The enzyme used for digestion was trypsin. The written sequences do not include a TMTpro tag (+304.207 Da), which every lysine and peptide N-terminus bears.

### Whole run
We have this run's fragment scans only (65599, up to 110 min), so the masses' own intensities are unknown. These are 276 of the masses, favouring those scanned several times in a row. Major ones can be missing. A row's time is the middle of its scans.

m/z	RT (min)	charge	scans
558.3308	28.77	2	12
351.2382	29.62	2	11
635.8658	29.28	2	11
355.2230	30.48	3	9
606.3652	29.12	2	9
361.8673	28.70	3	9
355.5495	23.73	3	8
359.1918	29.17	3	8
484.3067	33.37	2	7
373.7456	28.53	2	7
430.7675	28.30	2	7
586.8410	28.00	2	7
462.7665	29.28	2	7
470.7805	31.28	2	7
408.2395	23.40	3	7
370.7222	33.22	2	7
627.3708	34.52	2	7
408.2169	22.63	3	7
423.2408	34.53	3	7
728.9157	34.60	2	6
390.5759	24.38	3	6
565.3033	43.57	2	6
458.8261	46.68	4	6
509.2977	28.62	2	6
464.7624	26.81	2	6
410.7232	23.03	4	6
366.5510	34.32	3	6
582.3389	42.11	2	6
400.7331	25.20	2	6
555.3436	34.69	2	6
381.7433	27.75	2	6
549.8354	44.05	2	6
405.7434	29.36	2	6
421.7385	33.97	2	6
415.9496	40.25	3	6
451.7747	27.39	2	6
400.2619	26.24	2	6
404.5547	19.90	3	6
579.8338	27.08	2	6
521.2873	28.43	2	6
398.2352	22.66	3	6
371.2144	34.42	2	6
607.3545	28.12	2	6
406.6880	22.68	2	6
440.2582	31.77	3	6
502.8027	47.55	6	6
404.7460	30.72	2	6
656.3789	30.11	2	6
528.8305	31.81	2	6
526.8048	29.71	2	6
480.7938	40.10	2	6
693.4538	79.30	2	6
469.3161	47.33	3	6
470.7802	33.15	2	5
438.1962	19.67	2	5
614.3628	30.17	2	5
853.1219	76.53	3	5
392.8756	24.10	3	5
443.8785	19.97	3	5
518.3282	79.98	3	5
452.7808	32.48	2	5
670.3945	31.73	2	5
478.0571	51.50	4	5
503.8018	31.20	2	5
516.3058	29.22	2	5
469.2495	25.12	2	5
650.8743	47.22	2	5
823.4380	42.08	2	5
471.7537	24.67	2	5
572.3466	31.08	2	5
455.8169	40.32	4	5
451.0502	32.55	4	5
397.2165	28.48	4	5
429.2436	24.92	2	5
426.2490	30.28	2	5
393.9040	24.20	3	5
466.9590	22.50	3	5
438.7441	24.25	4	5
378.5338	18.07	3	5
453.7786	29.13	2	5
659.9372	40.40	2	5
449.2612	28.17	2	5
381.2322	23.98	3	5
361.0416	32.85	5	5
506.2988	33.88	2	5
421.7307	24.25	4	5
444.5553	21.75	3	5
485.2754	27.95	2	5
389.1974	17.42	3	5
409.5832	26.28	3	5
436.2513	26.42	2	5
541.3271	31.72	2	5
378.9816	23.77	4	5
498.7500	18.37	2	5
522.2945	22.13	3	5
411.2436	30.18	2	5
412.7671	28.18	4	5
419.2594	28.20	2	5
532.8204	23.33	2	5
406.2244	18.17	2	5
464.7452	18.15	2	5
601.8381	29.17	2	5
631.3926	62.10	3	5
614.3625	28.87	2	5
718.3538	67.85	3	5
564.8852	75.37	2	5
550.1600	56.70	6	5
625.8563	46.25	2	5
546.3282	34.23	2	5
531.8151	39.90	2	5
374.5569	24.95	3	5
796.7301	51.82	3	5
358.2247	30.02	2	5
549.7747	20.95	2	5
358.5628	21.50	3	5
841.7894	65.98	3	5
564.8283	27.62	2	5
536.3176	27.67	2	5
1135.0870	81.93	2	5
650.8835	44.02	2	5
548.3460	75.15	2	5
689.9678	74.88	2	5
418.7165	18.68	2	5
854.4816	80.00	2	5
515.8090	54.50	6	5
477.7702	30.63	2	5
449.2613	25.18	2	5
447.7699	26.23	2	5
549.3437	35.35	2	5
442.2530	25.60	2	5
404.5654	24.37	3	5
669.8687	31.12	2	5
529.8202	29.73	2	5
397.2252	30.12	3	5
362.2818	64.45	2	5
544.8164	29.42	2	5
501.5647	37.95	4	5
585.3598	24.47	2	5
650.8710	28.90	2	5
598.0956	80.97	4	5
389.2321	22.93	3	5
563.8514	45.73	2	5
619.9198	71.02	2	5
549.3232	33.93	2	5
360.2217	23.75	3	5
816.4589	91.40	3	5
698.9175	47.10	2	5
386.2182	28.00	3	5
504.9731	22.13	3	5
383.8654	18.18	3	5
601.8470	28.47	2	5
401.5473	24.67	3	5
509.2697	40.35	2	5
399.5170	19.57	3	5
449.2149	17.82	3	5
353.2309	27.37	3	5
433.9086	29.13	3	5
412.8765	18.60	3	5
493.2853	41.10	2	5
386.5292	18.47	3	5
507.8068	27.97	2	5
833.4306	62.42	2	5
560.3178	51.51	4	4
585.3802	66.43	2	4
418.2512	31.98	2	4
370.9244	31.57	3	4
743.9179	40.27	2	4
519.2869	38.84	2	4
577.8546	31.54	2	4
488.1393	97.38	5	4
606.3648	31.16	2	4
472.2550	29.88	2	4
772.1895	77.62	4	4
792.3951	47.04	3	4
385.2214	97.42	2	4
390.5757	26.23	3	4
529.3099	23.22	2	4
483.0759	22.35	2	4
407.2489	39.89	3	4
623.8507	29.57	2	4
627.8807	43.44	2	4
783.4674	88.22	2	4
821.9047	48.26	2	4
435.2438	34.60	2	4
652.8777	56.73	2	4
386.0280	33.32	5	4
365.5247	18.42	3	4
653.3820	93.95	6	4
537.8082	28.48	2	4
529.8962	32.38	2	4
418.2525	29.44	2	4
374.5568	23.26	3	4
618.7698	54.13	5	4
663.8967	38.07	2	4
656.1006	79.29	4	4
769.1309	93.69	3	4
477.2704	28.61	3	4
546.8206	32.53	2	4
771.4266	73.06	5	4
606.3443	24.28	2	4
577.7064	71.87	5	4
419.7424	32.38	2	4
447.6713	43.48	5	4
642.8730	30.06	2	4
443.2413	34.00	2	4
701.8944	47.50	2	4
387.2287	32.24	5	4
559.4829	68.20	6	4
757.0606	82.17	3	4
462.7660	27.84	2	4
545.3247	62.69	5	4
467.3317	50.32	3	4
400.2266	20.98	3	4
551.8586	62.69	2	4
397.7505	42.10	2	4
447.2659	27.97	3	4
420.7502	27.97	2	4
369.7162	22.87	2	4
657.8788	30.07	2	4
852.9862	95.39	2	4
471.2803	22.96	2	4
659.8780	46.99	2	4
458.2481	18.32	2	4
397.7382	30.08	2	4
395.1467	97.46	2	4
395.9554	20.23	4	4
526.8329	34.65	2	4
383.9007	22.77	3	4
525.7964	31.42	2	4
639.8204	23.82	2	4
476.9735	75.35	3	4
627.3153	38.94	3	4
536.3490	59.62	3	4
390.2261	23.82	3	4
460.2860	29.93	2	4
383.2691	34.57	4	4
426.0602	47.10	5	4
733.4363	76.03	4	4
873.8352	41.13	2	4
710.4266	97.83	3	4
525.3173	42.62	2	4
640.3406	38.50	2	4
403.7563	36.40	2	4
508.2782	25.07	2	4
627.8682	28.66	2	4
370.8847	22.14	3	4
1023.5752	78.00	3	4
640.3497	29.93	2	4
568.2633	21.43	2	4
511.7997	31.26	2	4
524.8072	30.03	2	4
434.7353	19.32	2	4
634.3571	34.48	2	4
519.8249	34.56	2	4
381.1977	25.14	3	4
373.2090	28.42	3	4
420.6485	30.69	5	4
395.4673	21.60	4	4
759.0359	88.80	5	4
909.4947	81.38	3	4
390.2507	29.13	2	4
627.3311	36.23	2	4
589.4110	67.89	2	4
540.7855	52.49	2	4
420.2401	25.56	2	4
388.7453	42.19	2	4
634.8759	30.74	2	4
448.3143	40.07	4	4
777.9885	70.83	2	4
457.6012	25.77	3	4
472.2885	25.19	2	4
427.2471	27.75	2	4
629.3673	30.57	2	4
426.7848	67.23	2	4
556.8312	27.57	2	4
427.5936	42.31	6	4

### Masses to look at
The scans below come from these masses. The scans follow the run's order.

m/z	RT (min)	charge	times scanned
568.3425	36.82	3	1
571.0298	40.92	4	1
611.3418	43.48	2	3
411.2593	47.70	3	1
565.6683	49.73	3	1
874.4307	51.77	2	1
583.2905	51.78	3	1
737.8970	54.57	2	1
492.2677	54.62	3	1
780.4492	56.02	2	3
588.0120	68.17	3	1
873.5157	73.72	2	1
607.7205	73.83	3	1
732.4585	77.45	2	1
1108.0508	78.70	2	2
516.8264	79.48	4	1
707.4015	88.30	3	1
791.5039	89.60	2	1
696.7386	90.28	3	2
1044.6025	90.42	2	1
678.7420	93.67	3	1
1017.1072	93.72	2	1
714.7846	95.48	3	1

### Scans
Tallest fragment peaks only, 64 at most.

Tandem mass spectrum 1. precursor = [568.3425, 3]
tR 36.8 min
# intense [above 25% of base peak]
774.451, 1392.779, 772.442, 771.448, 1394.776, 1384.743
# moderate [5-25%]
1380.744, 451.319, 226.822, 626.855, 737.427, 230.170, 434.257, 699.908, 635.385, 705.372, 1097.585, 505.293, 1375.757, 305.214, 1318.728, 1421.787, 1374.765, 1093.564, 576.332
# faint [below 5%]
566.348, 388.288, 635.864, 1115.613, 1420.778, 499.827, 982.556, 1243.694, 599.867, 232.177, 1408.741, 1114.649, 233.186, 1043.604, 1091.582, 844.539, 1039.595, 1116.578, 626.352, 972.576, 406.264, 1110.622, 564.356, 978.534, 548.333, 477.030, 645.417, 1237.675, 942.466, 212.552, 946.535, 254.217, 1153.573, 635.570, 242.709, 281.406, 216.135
Proposed sequence: EAAEKDK
Est. probability: 0.90
Assignments: 305.214 [cleaved tag]; 406.264 [a1]; 434.257 [b1]; 451.319 [y1]; 499.827 [y3^2+]; 505.293 [b2]; 548.333 [a3]; 566.348 [y2]; 576.332 [b3]; 599.867 [y5^2+]; 626.855 [b6^2+]; 635.385 [y6^2+]; 705.372 [b4]

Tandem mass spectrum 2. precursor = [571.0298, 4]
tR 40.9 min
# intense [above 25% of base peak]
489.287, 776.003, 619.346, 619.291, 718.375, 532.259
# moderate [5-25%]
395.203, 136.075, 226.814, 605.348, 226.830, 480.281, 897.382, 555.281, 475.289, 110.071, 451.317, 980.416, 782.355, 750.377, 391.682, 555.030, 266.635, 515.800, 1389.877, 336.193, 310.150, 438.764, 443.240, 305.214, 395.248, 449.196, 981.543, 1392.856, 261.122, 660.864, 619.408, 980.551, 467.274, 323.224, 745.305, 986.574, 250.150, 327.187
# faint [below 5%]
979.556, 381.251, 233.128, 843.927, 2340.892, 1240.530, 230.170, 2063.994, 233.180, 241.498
Proposed sequence: RTQVSTPYM(+15.99)DYSHGYR
Est. probability: 0.99
Assignments: 110.071 [immonium H]; 136.075 [immonium Y]; 233.128 [PY-CO internal]; 261.122 [PY internal]; 266.635 [y4^2+]; 305.214 [cleaved tag]; 310.150 [y5^2+]; 391.682 [y6^2+]; 395.203 [y3]; 395.248 [b4^2+]; 438.764 [b5^2+]; 449.196 [y7^2+]; 480.281 [b6-H2O^2+]; 489.287 [b6^2+]; 532.259 [y4]; 555.030 [precursor-CH4SO^4+]; 555.281 [precursor-CH4SO^4+ isotope]; 619.291 [y5]; 619.346 [b8^2+]; 750.377 [b10^2+]; 782.355 [y6]; 897.382 [y7]; 980.416 [y8-CH4SO]; 1240.530 [y10-CH4SO]

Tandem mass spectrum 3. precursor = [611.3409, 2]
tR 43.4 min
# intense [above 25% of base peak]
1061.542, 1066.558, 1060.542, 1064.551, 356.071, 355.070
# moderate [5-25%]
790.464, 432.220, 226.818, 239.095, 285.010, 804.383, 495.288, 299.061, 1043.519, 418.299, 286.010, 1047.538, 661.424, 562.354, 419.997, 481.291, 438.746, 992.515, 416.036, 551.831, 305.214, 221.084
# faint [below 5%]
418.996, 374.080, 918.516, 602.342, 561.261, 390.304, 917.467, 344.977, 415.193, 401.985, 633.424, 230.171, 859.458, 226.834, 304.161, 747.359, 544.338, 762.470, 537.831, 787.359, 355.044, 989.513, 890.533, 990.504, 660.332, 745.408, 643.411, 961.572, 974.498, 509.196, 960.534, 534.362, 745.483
Proposed sequence: LGSVEQER
Est. probability: 0.99
Assignments: 304.161 [y2]; 305.214 [cleaved tag]; 390.304 [a1]; 415.193 [y3-NH3]; 418.299 [b1]; 432.220 [y3]; 534.362 [a3]; 544.338 [b3-H2O]; 561.261 [y4]; 562.354 [b3]; 602.342 [precursor-H2O^2+]; 633.424 [a4]; 643.411 [b4-H2O]; 660.332 [y5]; 661.424 [b4]; 747.359 [y6]; 762.470 [a5]; 787.359 [y7-NH3]; 790.464 [b5]; 804.383 [y7]; 890.533 [a6]; 918.516 [b6]

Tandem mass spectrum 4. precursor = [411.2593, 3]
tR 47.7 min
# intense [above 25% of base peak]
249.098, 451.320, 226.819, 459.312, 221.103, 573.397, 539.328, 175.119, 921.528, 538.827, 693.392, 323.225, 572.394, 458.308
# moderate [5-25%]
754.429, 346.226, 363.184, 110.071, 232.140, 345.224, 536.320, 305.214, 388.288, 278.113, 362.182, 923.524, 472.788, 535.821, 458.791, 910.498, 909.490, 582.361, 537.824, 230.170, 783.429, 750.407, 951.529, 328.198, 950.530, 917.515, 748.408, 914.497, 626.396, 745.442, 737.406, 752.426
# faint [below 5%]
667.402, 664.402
Proposed sequence: no confident match

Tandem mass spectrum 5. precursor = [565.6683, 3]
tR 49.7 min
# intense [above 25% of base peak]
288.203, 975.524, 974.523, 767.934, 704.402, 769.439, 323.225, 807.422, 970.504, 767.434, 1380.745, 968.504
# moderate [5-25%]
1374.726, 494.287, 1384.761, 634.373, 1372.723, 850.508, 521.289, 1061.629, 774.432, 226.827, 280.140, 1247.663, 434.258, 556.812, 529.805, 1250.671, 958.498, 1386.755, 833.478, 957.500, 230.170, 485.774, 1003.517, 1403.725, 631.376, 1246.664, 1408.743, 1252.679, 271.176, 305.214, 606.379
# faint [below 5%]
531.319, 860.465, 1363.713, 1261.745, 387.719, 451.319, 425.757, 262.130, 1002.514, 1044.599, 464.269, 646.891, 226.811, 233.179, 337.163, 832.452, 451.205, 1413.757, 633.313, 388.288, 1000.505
Proposed sequence: ESLPEKDLR
Est. probability: 0.98
Assignments: 271.176 [y2-NH3]; 288.203 [y2]; 305.214 [cleaved tag]; 434.258 [b1]; 521.289 [b2]; 531.319 [y6^2+]; 606.379 [a3]; 631.376 [y8^2+]; 634.373 [b3]; 646.891 [b6^2+]; 704.402 [b7^2+]; 774.432 [PEKD internal]; 860.465 [b5]; 1044.599 [y6-NH3]; 1061.629 [y6]; 1261.745 [y8]

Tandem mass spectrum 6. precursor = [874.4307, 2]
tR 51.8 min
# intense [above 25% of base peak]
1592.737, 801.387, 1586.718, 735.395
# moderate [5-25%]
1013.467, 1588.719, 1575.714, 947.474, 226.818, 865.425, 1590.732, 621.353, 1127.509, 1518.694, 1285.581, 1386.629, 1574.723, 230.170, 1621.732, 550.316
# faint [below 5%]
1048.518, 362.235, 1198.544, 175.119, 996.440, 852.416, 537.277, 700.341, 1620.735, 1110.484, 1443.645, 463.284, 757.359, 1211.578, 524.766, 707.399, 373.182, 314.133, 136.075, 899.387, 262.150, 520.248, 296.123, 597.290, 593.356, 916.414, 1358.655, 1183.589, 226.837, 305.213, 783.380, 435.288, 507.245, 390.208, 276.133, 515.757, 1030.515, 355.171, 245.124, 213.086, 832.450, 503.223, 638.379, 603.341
Proposed sequence: GTSANPDTYFQSR
Est. probability: 0.99
Assignments: 136.075 [immonium Y]; 175.119 [y1]; 213.086 [PD internal]; 245.124 [y2-NH3]; 262.150 [y2]; 276.133 [FQ internal]; 296.123 [PDT-H2O internal]; 305.213 [cleaved tag]; 314.133 [PDT internal]; 362.235 [b1]; 373.182 [y3-NH3]; 390.208 [y3]; 435.288 [a2]; 463.284 [b2]; 520.248 [y4-NH3]; 537.277 [y4]; 550.316 [b3]; 593.356 [a4]; 603.341 [b4-H2O]; 621.353 [b4]; 700.341 [y5]; 707.399 [a5]; 735.395 [b5]; 783.380 [y6-H2O]; 801.387 [y6]; 832.450 [b6]; 865.425 [precursor-H2O^2+]; 899.387 [y7-NH3]; 916.414 [y7]; 947.474 [b7]; 996.440 [y8-NH3]; 1013.467 [y8]; 1030.515 [b8-H2O]; 1048.518 [b8]; 1110.484 [y9-NH3]; 1127.509 [y9]; 1183.589 [a9]; 1198.544 [y10]; 1211.578 [b9]; 1285.581 [y11]; 1358.655 [b10]; 1386.629 [y12]

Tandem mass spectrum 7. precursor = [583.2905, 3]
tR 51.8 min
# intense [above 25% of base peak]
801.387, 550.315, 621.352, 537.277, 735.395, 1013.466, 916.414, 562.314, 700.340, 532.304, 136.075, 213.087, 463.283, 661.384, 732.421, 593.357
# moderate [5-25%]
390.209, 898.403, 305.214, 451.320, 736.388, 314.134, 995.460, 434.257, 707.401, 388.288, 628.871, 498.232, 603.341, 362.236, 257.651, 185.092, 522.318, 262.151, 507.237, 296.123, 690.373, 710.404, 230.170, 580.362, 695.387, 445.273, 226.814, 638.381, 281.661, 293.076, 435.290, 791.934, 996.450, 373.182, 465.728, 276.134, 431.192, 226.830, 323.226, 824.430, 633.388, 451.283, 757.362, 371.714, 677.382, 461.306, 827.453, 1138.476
Same neutral mass as scan 6, in a different charge state and at about the same time. Shared peaks include scan 6's b5, y2, y3, y4, y5, y6, y7 and y8.
Proposed sequence: GTSANPDTYFQSR
Est. probability: 0.99
Assignments: 136.075 [immonium Y]; 185.092 [PD-CO internal]; 213.087 [PD internal]; 262.151 [y2]; 276.134 [FQ internal]; 296.123 [PDT-H2O internal]; 305.214 [cleaved tag]; 314.134 [PDT internal]; 362.236 [b1]; 373.182 [y3-NH3]; 390.209 [y3]; 435.290 [a2]; 445.273 [b2-H2O]; 463.283 [b2]; 498.232 [y8-H2O^2+]; 507.237 [y8^2+]; 522.318 [a3]; 532.304 [b3-H2O]; 537.277 [y4]; 550.315 [b3]; 593.357 [a4]; 603.341 [b4-H2O]; 621.352 [b4]; 700.340 [y5]; 707.401 [a5]; 735.395 [b5]; 801.387 [y6]; 898.403 [y7-H2O]; 916.414 [y7]; 995.460 [y8-H2O]; 1013.466 [y8]

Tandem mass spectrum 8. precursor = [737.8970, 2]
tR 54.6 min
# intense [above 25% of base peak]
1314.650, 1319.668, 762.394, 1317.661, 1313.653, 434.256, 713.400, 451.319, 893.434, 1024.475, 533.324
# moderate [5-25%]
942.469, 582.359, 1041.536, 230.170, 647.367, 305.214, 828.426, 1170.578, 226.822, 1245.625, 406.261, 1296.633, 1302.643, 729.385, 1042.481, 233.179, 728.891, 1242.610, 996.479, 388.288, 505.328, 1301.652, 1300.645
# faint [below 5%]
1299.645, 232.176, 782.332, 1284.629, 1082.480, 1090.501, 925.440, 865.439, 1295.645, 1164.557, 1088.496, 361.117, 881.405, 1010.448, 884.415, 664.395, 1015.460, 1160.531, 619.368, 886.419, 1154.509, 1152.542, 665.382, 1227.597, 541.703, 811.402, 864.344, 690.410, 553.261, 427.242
Proposed sequence: EVNDMMK
Est. probability: 0.99
Assignments: 305.214 [cleaved tag]; 361.117 [NDM internal]; 406.261 [a1]; 434.256 [b1]; 451.319 [y1]; 505.328 [a2]; 533.324 [b2]; 582.359 [y2]; 619.368 [a3]; 647.367 [b3]; 713.400 [y3]; 728.891 [precursor-H2O^2+]; 729.385 [precursor-NH3^2+]; 762.394 [b4]; 811.402 [y4-NH3]; 828.426 [y4]; 865.439 [a5]; 893.434 [b5]; 925.440 [y5-NH3]; 942.469 [y5]; 996.479 [a6]; 1024.475 [b6]; 1041.536 [y6]

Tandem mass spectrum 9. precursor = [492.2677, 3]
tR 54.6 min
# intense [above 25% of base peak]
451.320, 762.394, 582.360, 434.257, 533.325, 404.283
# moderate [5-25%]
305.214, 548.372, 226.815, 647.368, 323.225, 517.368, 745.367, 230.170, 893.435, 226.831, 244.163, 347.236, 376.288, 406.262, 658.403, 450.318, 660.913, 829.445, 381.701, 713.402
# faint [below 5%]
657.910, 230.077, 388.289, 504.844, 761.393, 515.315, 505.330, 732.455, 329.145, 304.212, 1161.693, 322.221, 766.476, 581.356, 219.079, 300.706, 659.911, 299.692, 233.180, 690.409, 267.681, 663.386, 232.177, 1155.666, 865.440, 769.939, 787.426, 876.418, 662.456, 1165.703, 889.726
Same neutral mass as scan 8, at another charge and at about the same time. Recurring here: scan 8's b1, b2, b3, b4, b5, y1, y2 and y3.
Proposed sequence: EVNDMMK
Est. probability: 0.99
Assignments: 230.077 [ND internal]; 305.214 [cleaved tag]; 329.145 [VND internal]; 406.262 [a1]; 434.257 [b1]; 451.320 [y1]; 505.330 [a2]; 515.315 [b2-H2O]; 533.325 [b2]; 582.360 [y2]; 647.368 [b3]; 713.402 [y3]; 745.367 [b4-NH3]; 762.394 [b4]; 865.440 [a5]; 893.435 [b5]

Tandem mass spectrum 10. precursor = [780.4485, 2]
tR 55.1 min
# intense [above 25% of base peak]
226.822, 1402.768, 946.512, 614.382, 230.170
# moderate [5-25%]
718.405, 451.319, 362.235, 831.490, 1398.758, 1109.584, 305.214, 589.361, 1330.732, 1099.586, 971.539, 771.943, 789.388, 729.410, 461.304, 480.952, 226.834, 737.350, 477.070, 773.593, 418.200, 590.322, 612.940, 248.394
Proposed sequence: GVQEIDYK
Est. probability: 0.99
Assignments: 305.214 [cleaved tag]; 362.235 [b1]; 451.319 [y1]; 461.304 [b2]; 589.361 [b3]; 614.382 [y2]; 718.405 [b4]; 729.410 [y3]; 771.943 [precursor-NH3^2+]; 831.490 [b5]; 946.512 [b6]; 971.539 [y5]; 1099.586 [y6]; 1109.584 [b7]

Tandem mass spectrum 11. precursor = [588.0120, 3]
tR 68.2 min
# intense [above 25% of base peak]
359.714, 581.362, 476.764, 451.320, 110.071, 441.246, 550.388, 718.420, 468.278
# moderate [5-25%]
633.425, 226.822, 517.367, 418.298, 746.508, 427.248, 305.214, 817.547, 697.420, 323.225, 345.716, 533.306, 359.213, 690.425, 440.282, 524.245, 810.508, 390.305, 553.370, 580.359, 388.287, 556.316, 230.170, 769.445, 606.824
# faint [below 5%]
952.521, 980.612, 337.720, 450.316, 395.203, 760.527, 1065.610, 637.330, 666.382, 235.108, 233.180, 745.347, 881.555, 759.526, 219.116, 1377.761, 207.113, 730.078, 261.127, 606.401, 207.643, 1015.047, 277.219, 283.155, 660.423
Proposed sequence: YLHYALM(+15.99)VK
Est. probability: 0.99
Assignments: 110.071 [immonium H]; 207.113 [YA-CO internal]; 235.108 [YA internal]; 261.127 [LM(+15.99) internal]; 305.214 [cleaved tag]; 359.714 [b3^2+]; 440.282 [a1]; 441.246 [b4^2+]; 451.320 [y1]; 468.278 [b1]; 476.764 [b5^2+]; 533.306 [b6^2+]; 550.388 [y2]; 553.370 [a2]; 581.362 [b2]; 606.824 [b7^2+]; 633.425 [y3-CH4SO]; 690.425 [a3]; 697.420 [y3]; 718.420 [b3]; 746.508 [y4-CH4SO]; 810.508 [y4]; 817.547 [y5-CH4SO]; 952.521 [b5]; 980.612 [y6-CH4SO]; 1065.610 [b6]

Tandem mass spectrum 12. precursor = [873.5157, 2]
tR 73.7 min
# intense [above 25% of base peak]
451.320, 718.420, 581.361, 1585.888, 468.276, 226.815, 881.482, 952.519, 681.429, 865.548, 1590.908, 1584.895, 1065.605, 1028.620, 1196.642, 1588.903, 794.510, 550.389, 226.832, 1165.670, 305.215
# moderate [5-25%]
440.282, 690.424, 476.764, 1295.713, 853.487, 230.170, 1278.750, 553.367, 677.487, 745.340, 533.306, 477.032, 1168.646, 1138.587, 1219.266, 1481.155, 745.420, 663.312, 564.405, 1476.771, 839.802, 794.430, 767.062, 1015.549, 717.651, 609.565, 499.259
Compared with scan 11, this peptide measures about 16.00 Da lighter. Recurring here: that scan's b2, b3, b5, b5^2+, b6, b6^2+, y1 and y2. Moved by the same mass: scan 11's y3 to 681.429, y4 to 794.510.
Proposed sequence: YLHYALMVK
Est. probability: 0.99
Assignments: 305.215 [cleaved tag]; 440.282 [a1]; 451.320 [y1]; 468.276 [b1]; 476.764 [b5^2+]; 533.306 [b6^2+]; 550.389 [y2]; 553.367 [a2]; 581.361 [b2]; 681.429 [y3]; 690.424 [a3]; 718.420 [b3]; 794.510 [y4]; 853.487 [a4]; 865.548 [y5]; 881.482 [b4]; 952.519 [b5]; 1028.620 [y6]; 1065.605 [b6]; 1165.670 [y7]; 1168.646 [a7]; 1196.642 [b7]; 1278.750 [y8]; 1295.713 [b8]

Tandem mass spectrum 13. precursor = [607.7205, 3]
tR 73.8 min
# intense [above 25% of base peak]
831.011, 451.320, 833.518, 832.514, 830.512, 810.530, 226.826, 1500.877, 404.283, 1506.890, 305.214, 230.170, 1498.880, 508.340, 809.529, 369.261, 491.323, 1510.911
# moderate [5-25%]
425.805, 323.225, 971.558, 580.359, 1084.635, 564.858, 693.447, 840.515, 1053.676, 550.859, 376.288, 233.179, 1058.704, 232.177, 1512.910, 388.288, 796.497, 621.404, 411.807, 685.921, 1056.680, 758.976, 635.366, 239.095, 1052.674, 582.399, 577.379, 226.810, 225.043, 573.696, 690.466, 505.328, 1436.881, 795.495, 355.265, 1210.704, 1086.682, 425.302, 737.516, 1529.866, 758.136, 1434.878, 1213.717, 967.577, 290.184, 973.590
Proposed sequence: KIMFLEK
Est. probability: 0.99
Assignments: 305.214 [cleaved tag]; 369.261 [b1^2+]; 425.805 [b2^2+]; 451.320 [y1]; 491.323 [b3^2+]; 564.858 [b4^2+]; 580.359 [y2]; 621.404 [b5^2+]; 685.921 [b6^2+]; 693.447 [y3]; 737.516 [b1]; 840.515 [y4]; 971.558 [y5]; 1084.635 [y6]

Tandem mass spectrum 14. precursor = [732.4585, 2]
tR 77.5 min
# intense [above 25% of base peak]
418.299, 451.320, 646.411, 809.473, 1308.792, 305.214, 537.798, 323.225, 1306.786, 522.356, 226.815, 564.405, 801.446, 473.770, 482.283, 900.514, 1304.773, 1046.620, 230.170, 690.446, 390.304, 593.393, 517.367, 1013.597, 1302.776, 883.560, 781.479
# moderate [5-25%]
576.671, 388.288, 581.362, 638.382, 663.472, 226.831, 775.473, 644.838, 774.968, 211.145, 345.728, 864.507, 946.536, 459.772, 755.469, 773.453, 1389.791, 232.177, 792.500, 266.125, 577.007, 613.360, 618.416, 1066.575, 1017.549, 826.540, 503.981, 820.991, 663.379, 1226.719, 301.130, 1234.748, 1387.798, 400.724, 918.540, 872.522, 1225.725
Proposed sequence: LYGYVLK
Est. probability: 0.99
Assignments: 305.214 [cleaved tag]; 390.304 [a1]; 418.299 [b1]; 451.320 [y1]; 564.405 [y2]; 581.362 [b2]; 638.382 [b3]; 663.472 [y3]; 773.453 [a4]; 801.446 [b4]; 826.540 [y4]; 872.522 [a5]; 883.560 [y5]; 900.514 [b5]; 1013.597 [b6]; 1046.620 [y6]

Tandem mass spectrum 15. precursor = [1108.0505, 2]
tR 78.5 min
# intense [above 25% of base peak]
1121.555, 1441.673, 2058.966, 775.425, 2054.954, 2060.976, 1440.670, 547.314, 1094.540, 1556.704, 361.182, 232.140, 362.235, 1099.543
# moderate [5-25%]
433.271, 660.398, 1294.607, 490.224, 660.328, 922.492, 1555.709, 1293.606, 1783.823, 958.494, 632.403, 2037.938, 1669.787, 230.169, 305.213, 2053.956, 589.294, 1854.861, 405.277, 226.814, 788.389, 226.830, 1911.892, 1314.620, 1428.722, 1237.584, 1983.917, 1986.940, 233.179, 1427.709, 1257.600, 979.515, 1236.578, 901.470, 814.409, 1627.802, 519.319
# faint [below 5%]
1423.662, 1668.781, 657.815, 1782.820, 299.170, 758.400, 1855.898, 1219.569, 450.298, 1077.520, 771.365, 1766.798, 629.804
Proposed sequence: GANLDFGDYGLQAVEEGR
Est. probability: 0.99
Assignments: 232.140 [y2]; 299.170 [ANL internal]; 305.213 [cleaved tag]; 361.182 [y3]; 362.235 [b1]; 405.277 [a2]; 433.271 [b2]; 490.224 [y4]; 519.319 [a3]; 547.314 [b3]; 589.294 [y5]; 632.403 [a4]; 660.328 [y6]; 660.398 [b4]; 758.400 [b5-NH3]; 771.365 [y7-NH3]; 775.425 [b5]; 788.389 [y7]; 901.470 [y8]; 922.492 [b6]; 958.494 [y9]; 979.515 [b7]; 1077.520 [b8-NH3]; 1094.540 [b8]; 1099.543 [precursor-NH3^2+]; 1121.555 [y10]; 1236.578 [y11]; 1237.584 [y11 isotope]; 1257.600 [b9]; 1293.606 [y12]; 1294.607 [y12 isotope]; 1314.620 [b10]; 1427.709 [b11]; 1428.722 [b11 isotope]; 1440.670 [y13]; 1441.673 [y13 isotope]; 1555.709 [y14]; 1668.781 [y15]; 1782.820 [y16]

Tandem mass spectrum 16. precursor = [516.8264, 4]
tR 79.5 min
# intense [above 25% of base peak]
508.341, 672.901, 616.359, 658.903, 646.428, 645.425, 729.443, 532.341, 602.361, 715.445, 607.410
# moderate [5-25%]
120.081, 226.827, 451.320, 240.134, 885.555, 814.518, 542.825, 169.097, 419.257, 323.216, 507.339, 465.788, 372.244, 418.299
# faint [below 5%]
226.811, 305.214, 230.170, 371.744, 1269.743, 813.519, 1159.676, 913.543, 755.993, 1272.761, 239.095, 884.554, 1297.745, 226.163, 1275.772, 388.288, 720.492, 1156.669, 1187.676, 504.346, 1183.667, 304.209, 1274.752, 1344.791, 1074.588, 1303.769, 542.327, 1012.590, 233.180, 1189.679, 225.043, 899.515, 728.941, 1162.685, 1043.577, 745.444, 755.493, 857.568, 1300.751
Proposed sequence: IGAEVRPGFILVGK
Est. probability: 0.95
Assignments: 120.081 [immonium F]; 226.163 [y1^2+]; 304.209 [y3^2+]; 305.214 [cleaved tag]; 418.299 [b1]; 451.320 [y1]; 465.788 [b6^2+]; 508.341 [y2]; 542.825 [b8^2+]; 607.410 [y3]; 616.359 [b9^2+]; 672.901 [b10^2+]; 720.492 [y4]; 729.443 [b11^2+]; 913.543 [b6-NH3]; 1344.791 [b10]

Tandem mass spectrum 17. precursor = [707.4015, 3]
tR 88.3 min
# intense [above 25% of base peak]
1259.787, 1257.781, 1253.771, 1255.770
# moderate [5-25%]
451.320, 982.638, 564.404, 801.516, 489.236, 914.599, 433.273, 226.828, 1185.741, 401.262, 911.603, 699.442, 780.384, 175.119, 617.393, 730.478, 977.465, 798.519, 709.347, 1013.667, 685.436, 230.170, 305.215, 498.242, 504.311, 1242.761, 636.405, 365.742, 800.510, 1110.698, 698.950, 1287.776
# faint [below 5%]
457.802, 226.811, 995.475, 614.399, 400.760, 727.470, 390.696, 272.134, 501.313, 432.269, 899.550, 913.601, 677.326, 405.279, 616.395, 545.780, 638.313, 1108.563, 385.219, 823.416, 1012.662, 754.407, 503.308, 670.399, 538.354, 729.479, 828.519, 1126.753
Proposed sequence: W(+31.99)DAAQSLLATYIK
Est. probability: 0.40
Assignments: 305.215 [cleaved tag]; 451.320 [y1]; 564.404 [y2]; 638.313 [b2]; 709.347 [b3]; 727.470 [y3]; 780.384 [b4]; 828.519 [y4]; 899.550 [y5]; 977.465 [b6-H2O]; 995.475 [b6]; 1108.563 [b7]

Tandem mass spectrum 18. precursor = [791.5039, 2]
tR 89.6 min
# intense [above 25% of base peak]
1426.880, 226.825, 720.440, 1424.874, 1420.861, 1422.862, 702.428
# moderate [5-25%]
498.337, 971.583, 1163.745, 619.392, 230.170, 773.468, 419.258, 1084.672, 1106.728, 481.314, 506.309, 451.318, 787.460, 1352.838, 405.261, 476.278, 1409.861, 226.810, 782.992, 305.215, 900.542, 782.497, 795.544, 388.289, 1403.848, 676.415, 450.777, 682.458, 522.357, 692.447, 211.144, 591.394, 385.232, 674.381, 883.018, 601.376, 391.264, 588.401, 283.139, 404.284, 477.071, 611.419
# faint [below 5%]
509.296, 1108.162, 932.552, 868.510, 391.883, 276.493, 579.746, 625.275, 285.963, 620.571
Proposed sequence: NGPTLLAIPLLR
Est. probability: 0.99
Assignments: 305.215 [cleaved tag]; 391.264 [a1]; 419.258 [b1]; 476.278 [b2]; 481.314 [y4-NH3]; 498.337 [y4]; 611.419 [y5]; 674.381 [b4]; 682.458 [y6]; 782.497 [precursor-H2O^2+]; 782.992 [precursor-NH3^2+]; 787.460 [b5]; 795.544 [y7]; 900.542 [b6]; 971.583 [b7]; 1084.672 [b8]; 1106.728 [y10]; 1163.745 [y11]

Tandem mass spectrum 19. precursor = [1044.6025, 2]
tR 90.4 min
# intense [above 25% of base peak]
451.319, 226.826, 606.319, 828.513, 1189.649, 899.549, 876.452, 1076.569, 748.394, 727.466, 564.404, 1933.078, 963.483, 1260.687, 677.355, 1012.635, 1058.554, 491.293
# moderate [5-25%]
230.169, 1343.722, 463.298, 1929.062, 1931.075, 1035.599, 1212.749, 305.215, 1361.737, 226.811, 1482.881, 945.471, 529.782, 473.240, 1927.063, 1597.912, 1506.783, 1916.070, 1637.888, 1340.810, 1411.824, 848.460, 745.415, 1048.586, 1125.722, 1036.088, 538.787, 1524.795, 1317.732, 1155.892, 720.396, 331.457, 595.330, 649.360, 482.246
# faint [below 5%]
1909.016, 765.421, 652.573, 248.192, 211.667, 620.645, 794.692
Proposed sequence: WDAAQSLLATYIK
Est. probability: 0.99
Assignments: 305.215 [cleaved tag]; 451.319 [y1]; 463.298 [a1]; 491.293 [b1]; 564.404 [y2]; 606.319 [b2]; 649.360 [a3]; 677.355 [b3]; 720.396 [a4]; 727.466 [y3]; 748.394 [b4]; 828.513 [y4]; 848.460 [a5]; 876.452 [b5]; 899.549 [y5]; 945.471 [b6-H2O]; 963.483 [b6]; 1012.635 [y6]; 1035.599 [precursor-H2O^2+]; 1036.088 [precursor-NH3^2+]; 1058.554 [b7-H2O]; 1076.569 [b7]; 1125.722 [y7]; 1189.649 [b8]; 1212.749 [y8]; 1260.687 [b9]; 1340.810 [y9]; 1343.722 [b10-H2O]; 1361.737 [b10]; 1482.881 [y11]; 1506.783 [b11-H2O]; 1524.795 [b11]; 1597.912 [y12]; 1637.888 [b12]

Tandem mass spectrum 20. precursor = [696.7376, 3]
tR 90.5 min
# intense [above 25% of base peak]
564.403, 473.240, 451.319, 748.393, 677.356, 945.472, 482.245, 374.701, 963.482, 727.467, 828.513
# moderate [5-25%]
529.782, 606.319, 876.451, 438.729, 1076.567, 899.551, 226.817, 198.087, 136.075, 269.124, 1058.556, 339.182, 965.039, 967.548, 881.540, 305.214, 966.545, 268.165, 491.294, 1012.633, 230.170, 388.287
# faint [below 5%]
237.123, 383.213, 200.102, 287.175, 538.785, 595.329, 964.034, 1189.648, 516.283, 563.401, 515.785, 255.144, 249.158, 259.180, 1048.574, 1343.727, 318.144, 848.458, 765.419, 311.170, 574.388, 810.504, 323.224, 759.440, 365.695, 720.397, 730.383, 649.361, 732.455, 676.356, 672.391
The same neutral mass as scan 19, in a different charge state and at about the same time. Shared peaks include scan 19's b7, b8, y1, y2, y3, y4, y5 and y6.
Proposed sequence: WDAAQSLLATYIK
Est. probability: 0.99
Assignments: 136.075 [immonium Y]; 200.102 [AQ internal]; 305.214 [cleaved tag]; 451.319 [y1]; 491.294 [b1]; 564.403 [y2]; 606.319 [b2]; 649.361 [a3]; 677.356 [b3]; 720.397 [a4]; 727.467 [y3]; 730.383 [b4-H2O]; 748.393 [b4]; 810.504 [y4-H2O]; 828.513 [y4]; 848.458 [a5]; 876.451 [b5]; 881.540 [y5-H2O]; 899.551 [y5]; 945.472 [b6-H2O]; 963.482 [b6]; 1012.633 [y6]; 1048.574 [a7]; 1058.556 [b7-H2O]; 1076.567 [b7]; 1189.648 [b8]; 1343.727 [b10-H2O]

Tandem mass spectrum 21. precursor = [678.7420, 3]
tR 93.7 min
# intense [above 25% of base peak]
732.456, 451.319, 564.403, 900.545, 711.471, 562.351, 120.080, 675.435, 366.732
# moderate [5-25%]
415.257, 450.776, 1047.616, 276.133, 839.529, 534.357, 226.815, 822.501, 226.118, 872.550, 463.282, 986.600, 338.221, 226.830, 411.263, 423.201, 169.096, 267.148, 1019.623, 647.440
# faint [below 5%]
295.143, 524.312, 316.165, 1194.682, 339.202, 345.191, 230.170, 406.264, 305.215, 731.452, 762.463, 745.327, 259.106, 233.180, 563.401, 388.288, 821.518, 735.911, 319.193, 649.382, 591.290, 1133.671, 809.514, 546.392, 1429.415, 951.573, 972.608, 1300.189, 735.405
Proposed sequence: TGVLGPAFFQFLK via the M+1 peak
Est. probability: 0.99
Assignments: 120.080 [immonium F]; 169.096 [PA internal]; 226.118 [GPA internal]; 267.148 [FF-CO internal]; 276.133 [FQ internal]; 295.143 [FF internal]; 305.215 [cleaved tag]; 316.165 [PAF internal]; 339.202 [LGPA internal]; 406.264 [b1]; 423.201 [FFQ internal]; 451.319 [y1]; 463.282 [b2]; 524.312 [y11^3+]; 534.357 [a3]; 546.392 [y2-H2O]; 562.351 [b3]; 564.403 [y2]; 591.290 [PAFFQ internal]; 647.440 [a4]; 675.435 [b4]; 711.471 [y3]; 732.456 [b5]; 821.518 [y4-H2O]; 822.501 [y4-NH3]; 839.529 [y4]; 872.550 [a7]; 900.545 [b7]; 986.600 [y5]; 1019.623 [a8]; 1047.616 [b8]; 1133.671 [y6]; 1194.682 [b9]

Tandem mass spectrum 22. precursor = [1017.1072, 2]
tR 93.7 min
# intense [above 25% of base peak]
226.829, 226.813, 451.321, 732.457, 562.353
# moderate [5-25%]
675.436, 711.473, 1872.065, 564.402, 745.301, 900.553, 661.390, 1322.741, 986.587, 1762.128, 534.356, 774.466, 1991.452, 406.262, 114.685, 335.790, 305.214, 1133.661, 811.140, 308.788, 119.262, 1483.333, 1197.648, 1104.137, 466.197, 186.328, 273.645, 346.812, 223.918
Proposed sequence: TGVLGPAFFQFLK
Est. probability: 0.99
Assignments: 305.214 [cleaved tag]; 406.262 [b1]; 451.321 [y1]; 534.356 [a3]; 562.353 [b3]; 564.402 [y2]; 675.436 [b4]; 711.473 [y3]; 732.457 [b5]; 900.553 [b7]; 986.587 [y5]; 1133.661 [y6]; 1322.741 [b10]

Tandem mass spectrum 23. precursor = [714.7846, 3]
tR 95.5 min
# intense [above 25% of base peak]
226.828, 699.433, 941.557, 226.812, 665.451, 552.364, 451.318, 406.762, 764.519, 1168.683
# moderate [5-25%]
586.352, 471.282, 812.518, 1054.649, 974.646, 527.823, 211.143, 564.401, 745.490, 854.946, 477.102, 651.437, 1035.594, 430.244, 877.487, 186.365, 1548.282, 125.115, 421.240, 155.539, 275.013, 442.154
Proposed sequence: D(-18.01)LALIEINPLVITK
Est. probability: 0.85
Assignments: 211.143 [PL internal]; 451.318 [y1]; 552.364 [y2]; 586.352 [b3]; 665.451 [y3]; 699.433 [b4]; 764.519 [y4]; 812.518 [b5]; 941.557 [b6]; 974.646 [y6]; 1054.649 [b7]; 1168.683 [b8]

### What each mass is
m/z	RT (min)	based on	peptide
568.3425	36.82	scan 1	EAAEKDK
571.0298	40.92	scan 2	RTQVSTPYM(+15.99)DYSHGYR
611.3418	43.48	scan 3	LGSVEQER
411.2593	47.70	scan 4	unknown
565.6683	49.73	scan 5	ESLPEKDLR
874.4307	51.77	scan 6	GTSANPDTYFQSR
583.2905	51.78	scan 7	GTSANPDTYFQSR
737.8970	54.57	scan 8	EVNDMMK
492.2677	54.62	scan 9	EVNDMMK
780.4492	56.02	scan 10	GVQEIDYK
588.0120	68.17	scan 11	YLHYALM(+15.99)VK
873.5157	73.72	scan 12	YLHYALMVK
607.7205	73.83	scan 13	KIMFLEK
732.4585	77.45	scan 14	LYGYVLK
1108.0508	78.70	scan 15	GANLDFGDYGLQAVEEGR
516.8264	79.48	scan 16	IGAEVRPGFILVGK
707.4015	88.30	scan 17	W(+31.99)DAAQSLLATYIK (only a guess)
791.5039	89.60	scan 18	NGPTLLAIPLLR
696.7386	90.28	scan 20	WDAAQSLLATYIK
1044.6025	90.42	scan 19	WDAAQSLLATYIK
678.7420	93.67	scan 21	TGVLGPAFFQFLK via the M+1 peak
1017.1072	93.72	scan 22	TGVLGPAFFQFLK
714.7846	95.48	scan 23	D(-18.01)LALIEINPLVITK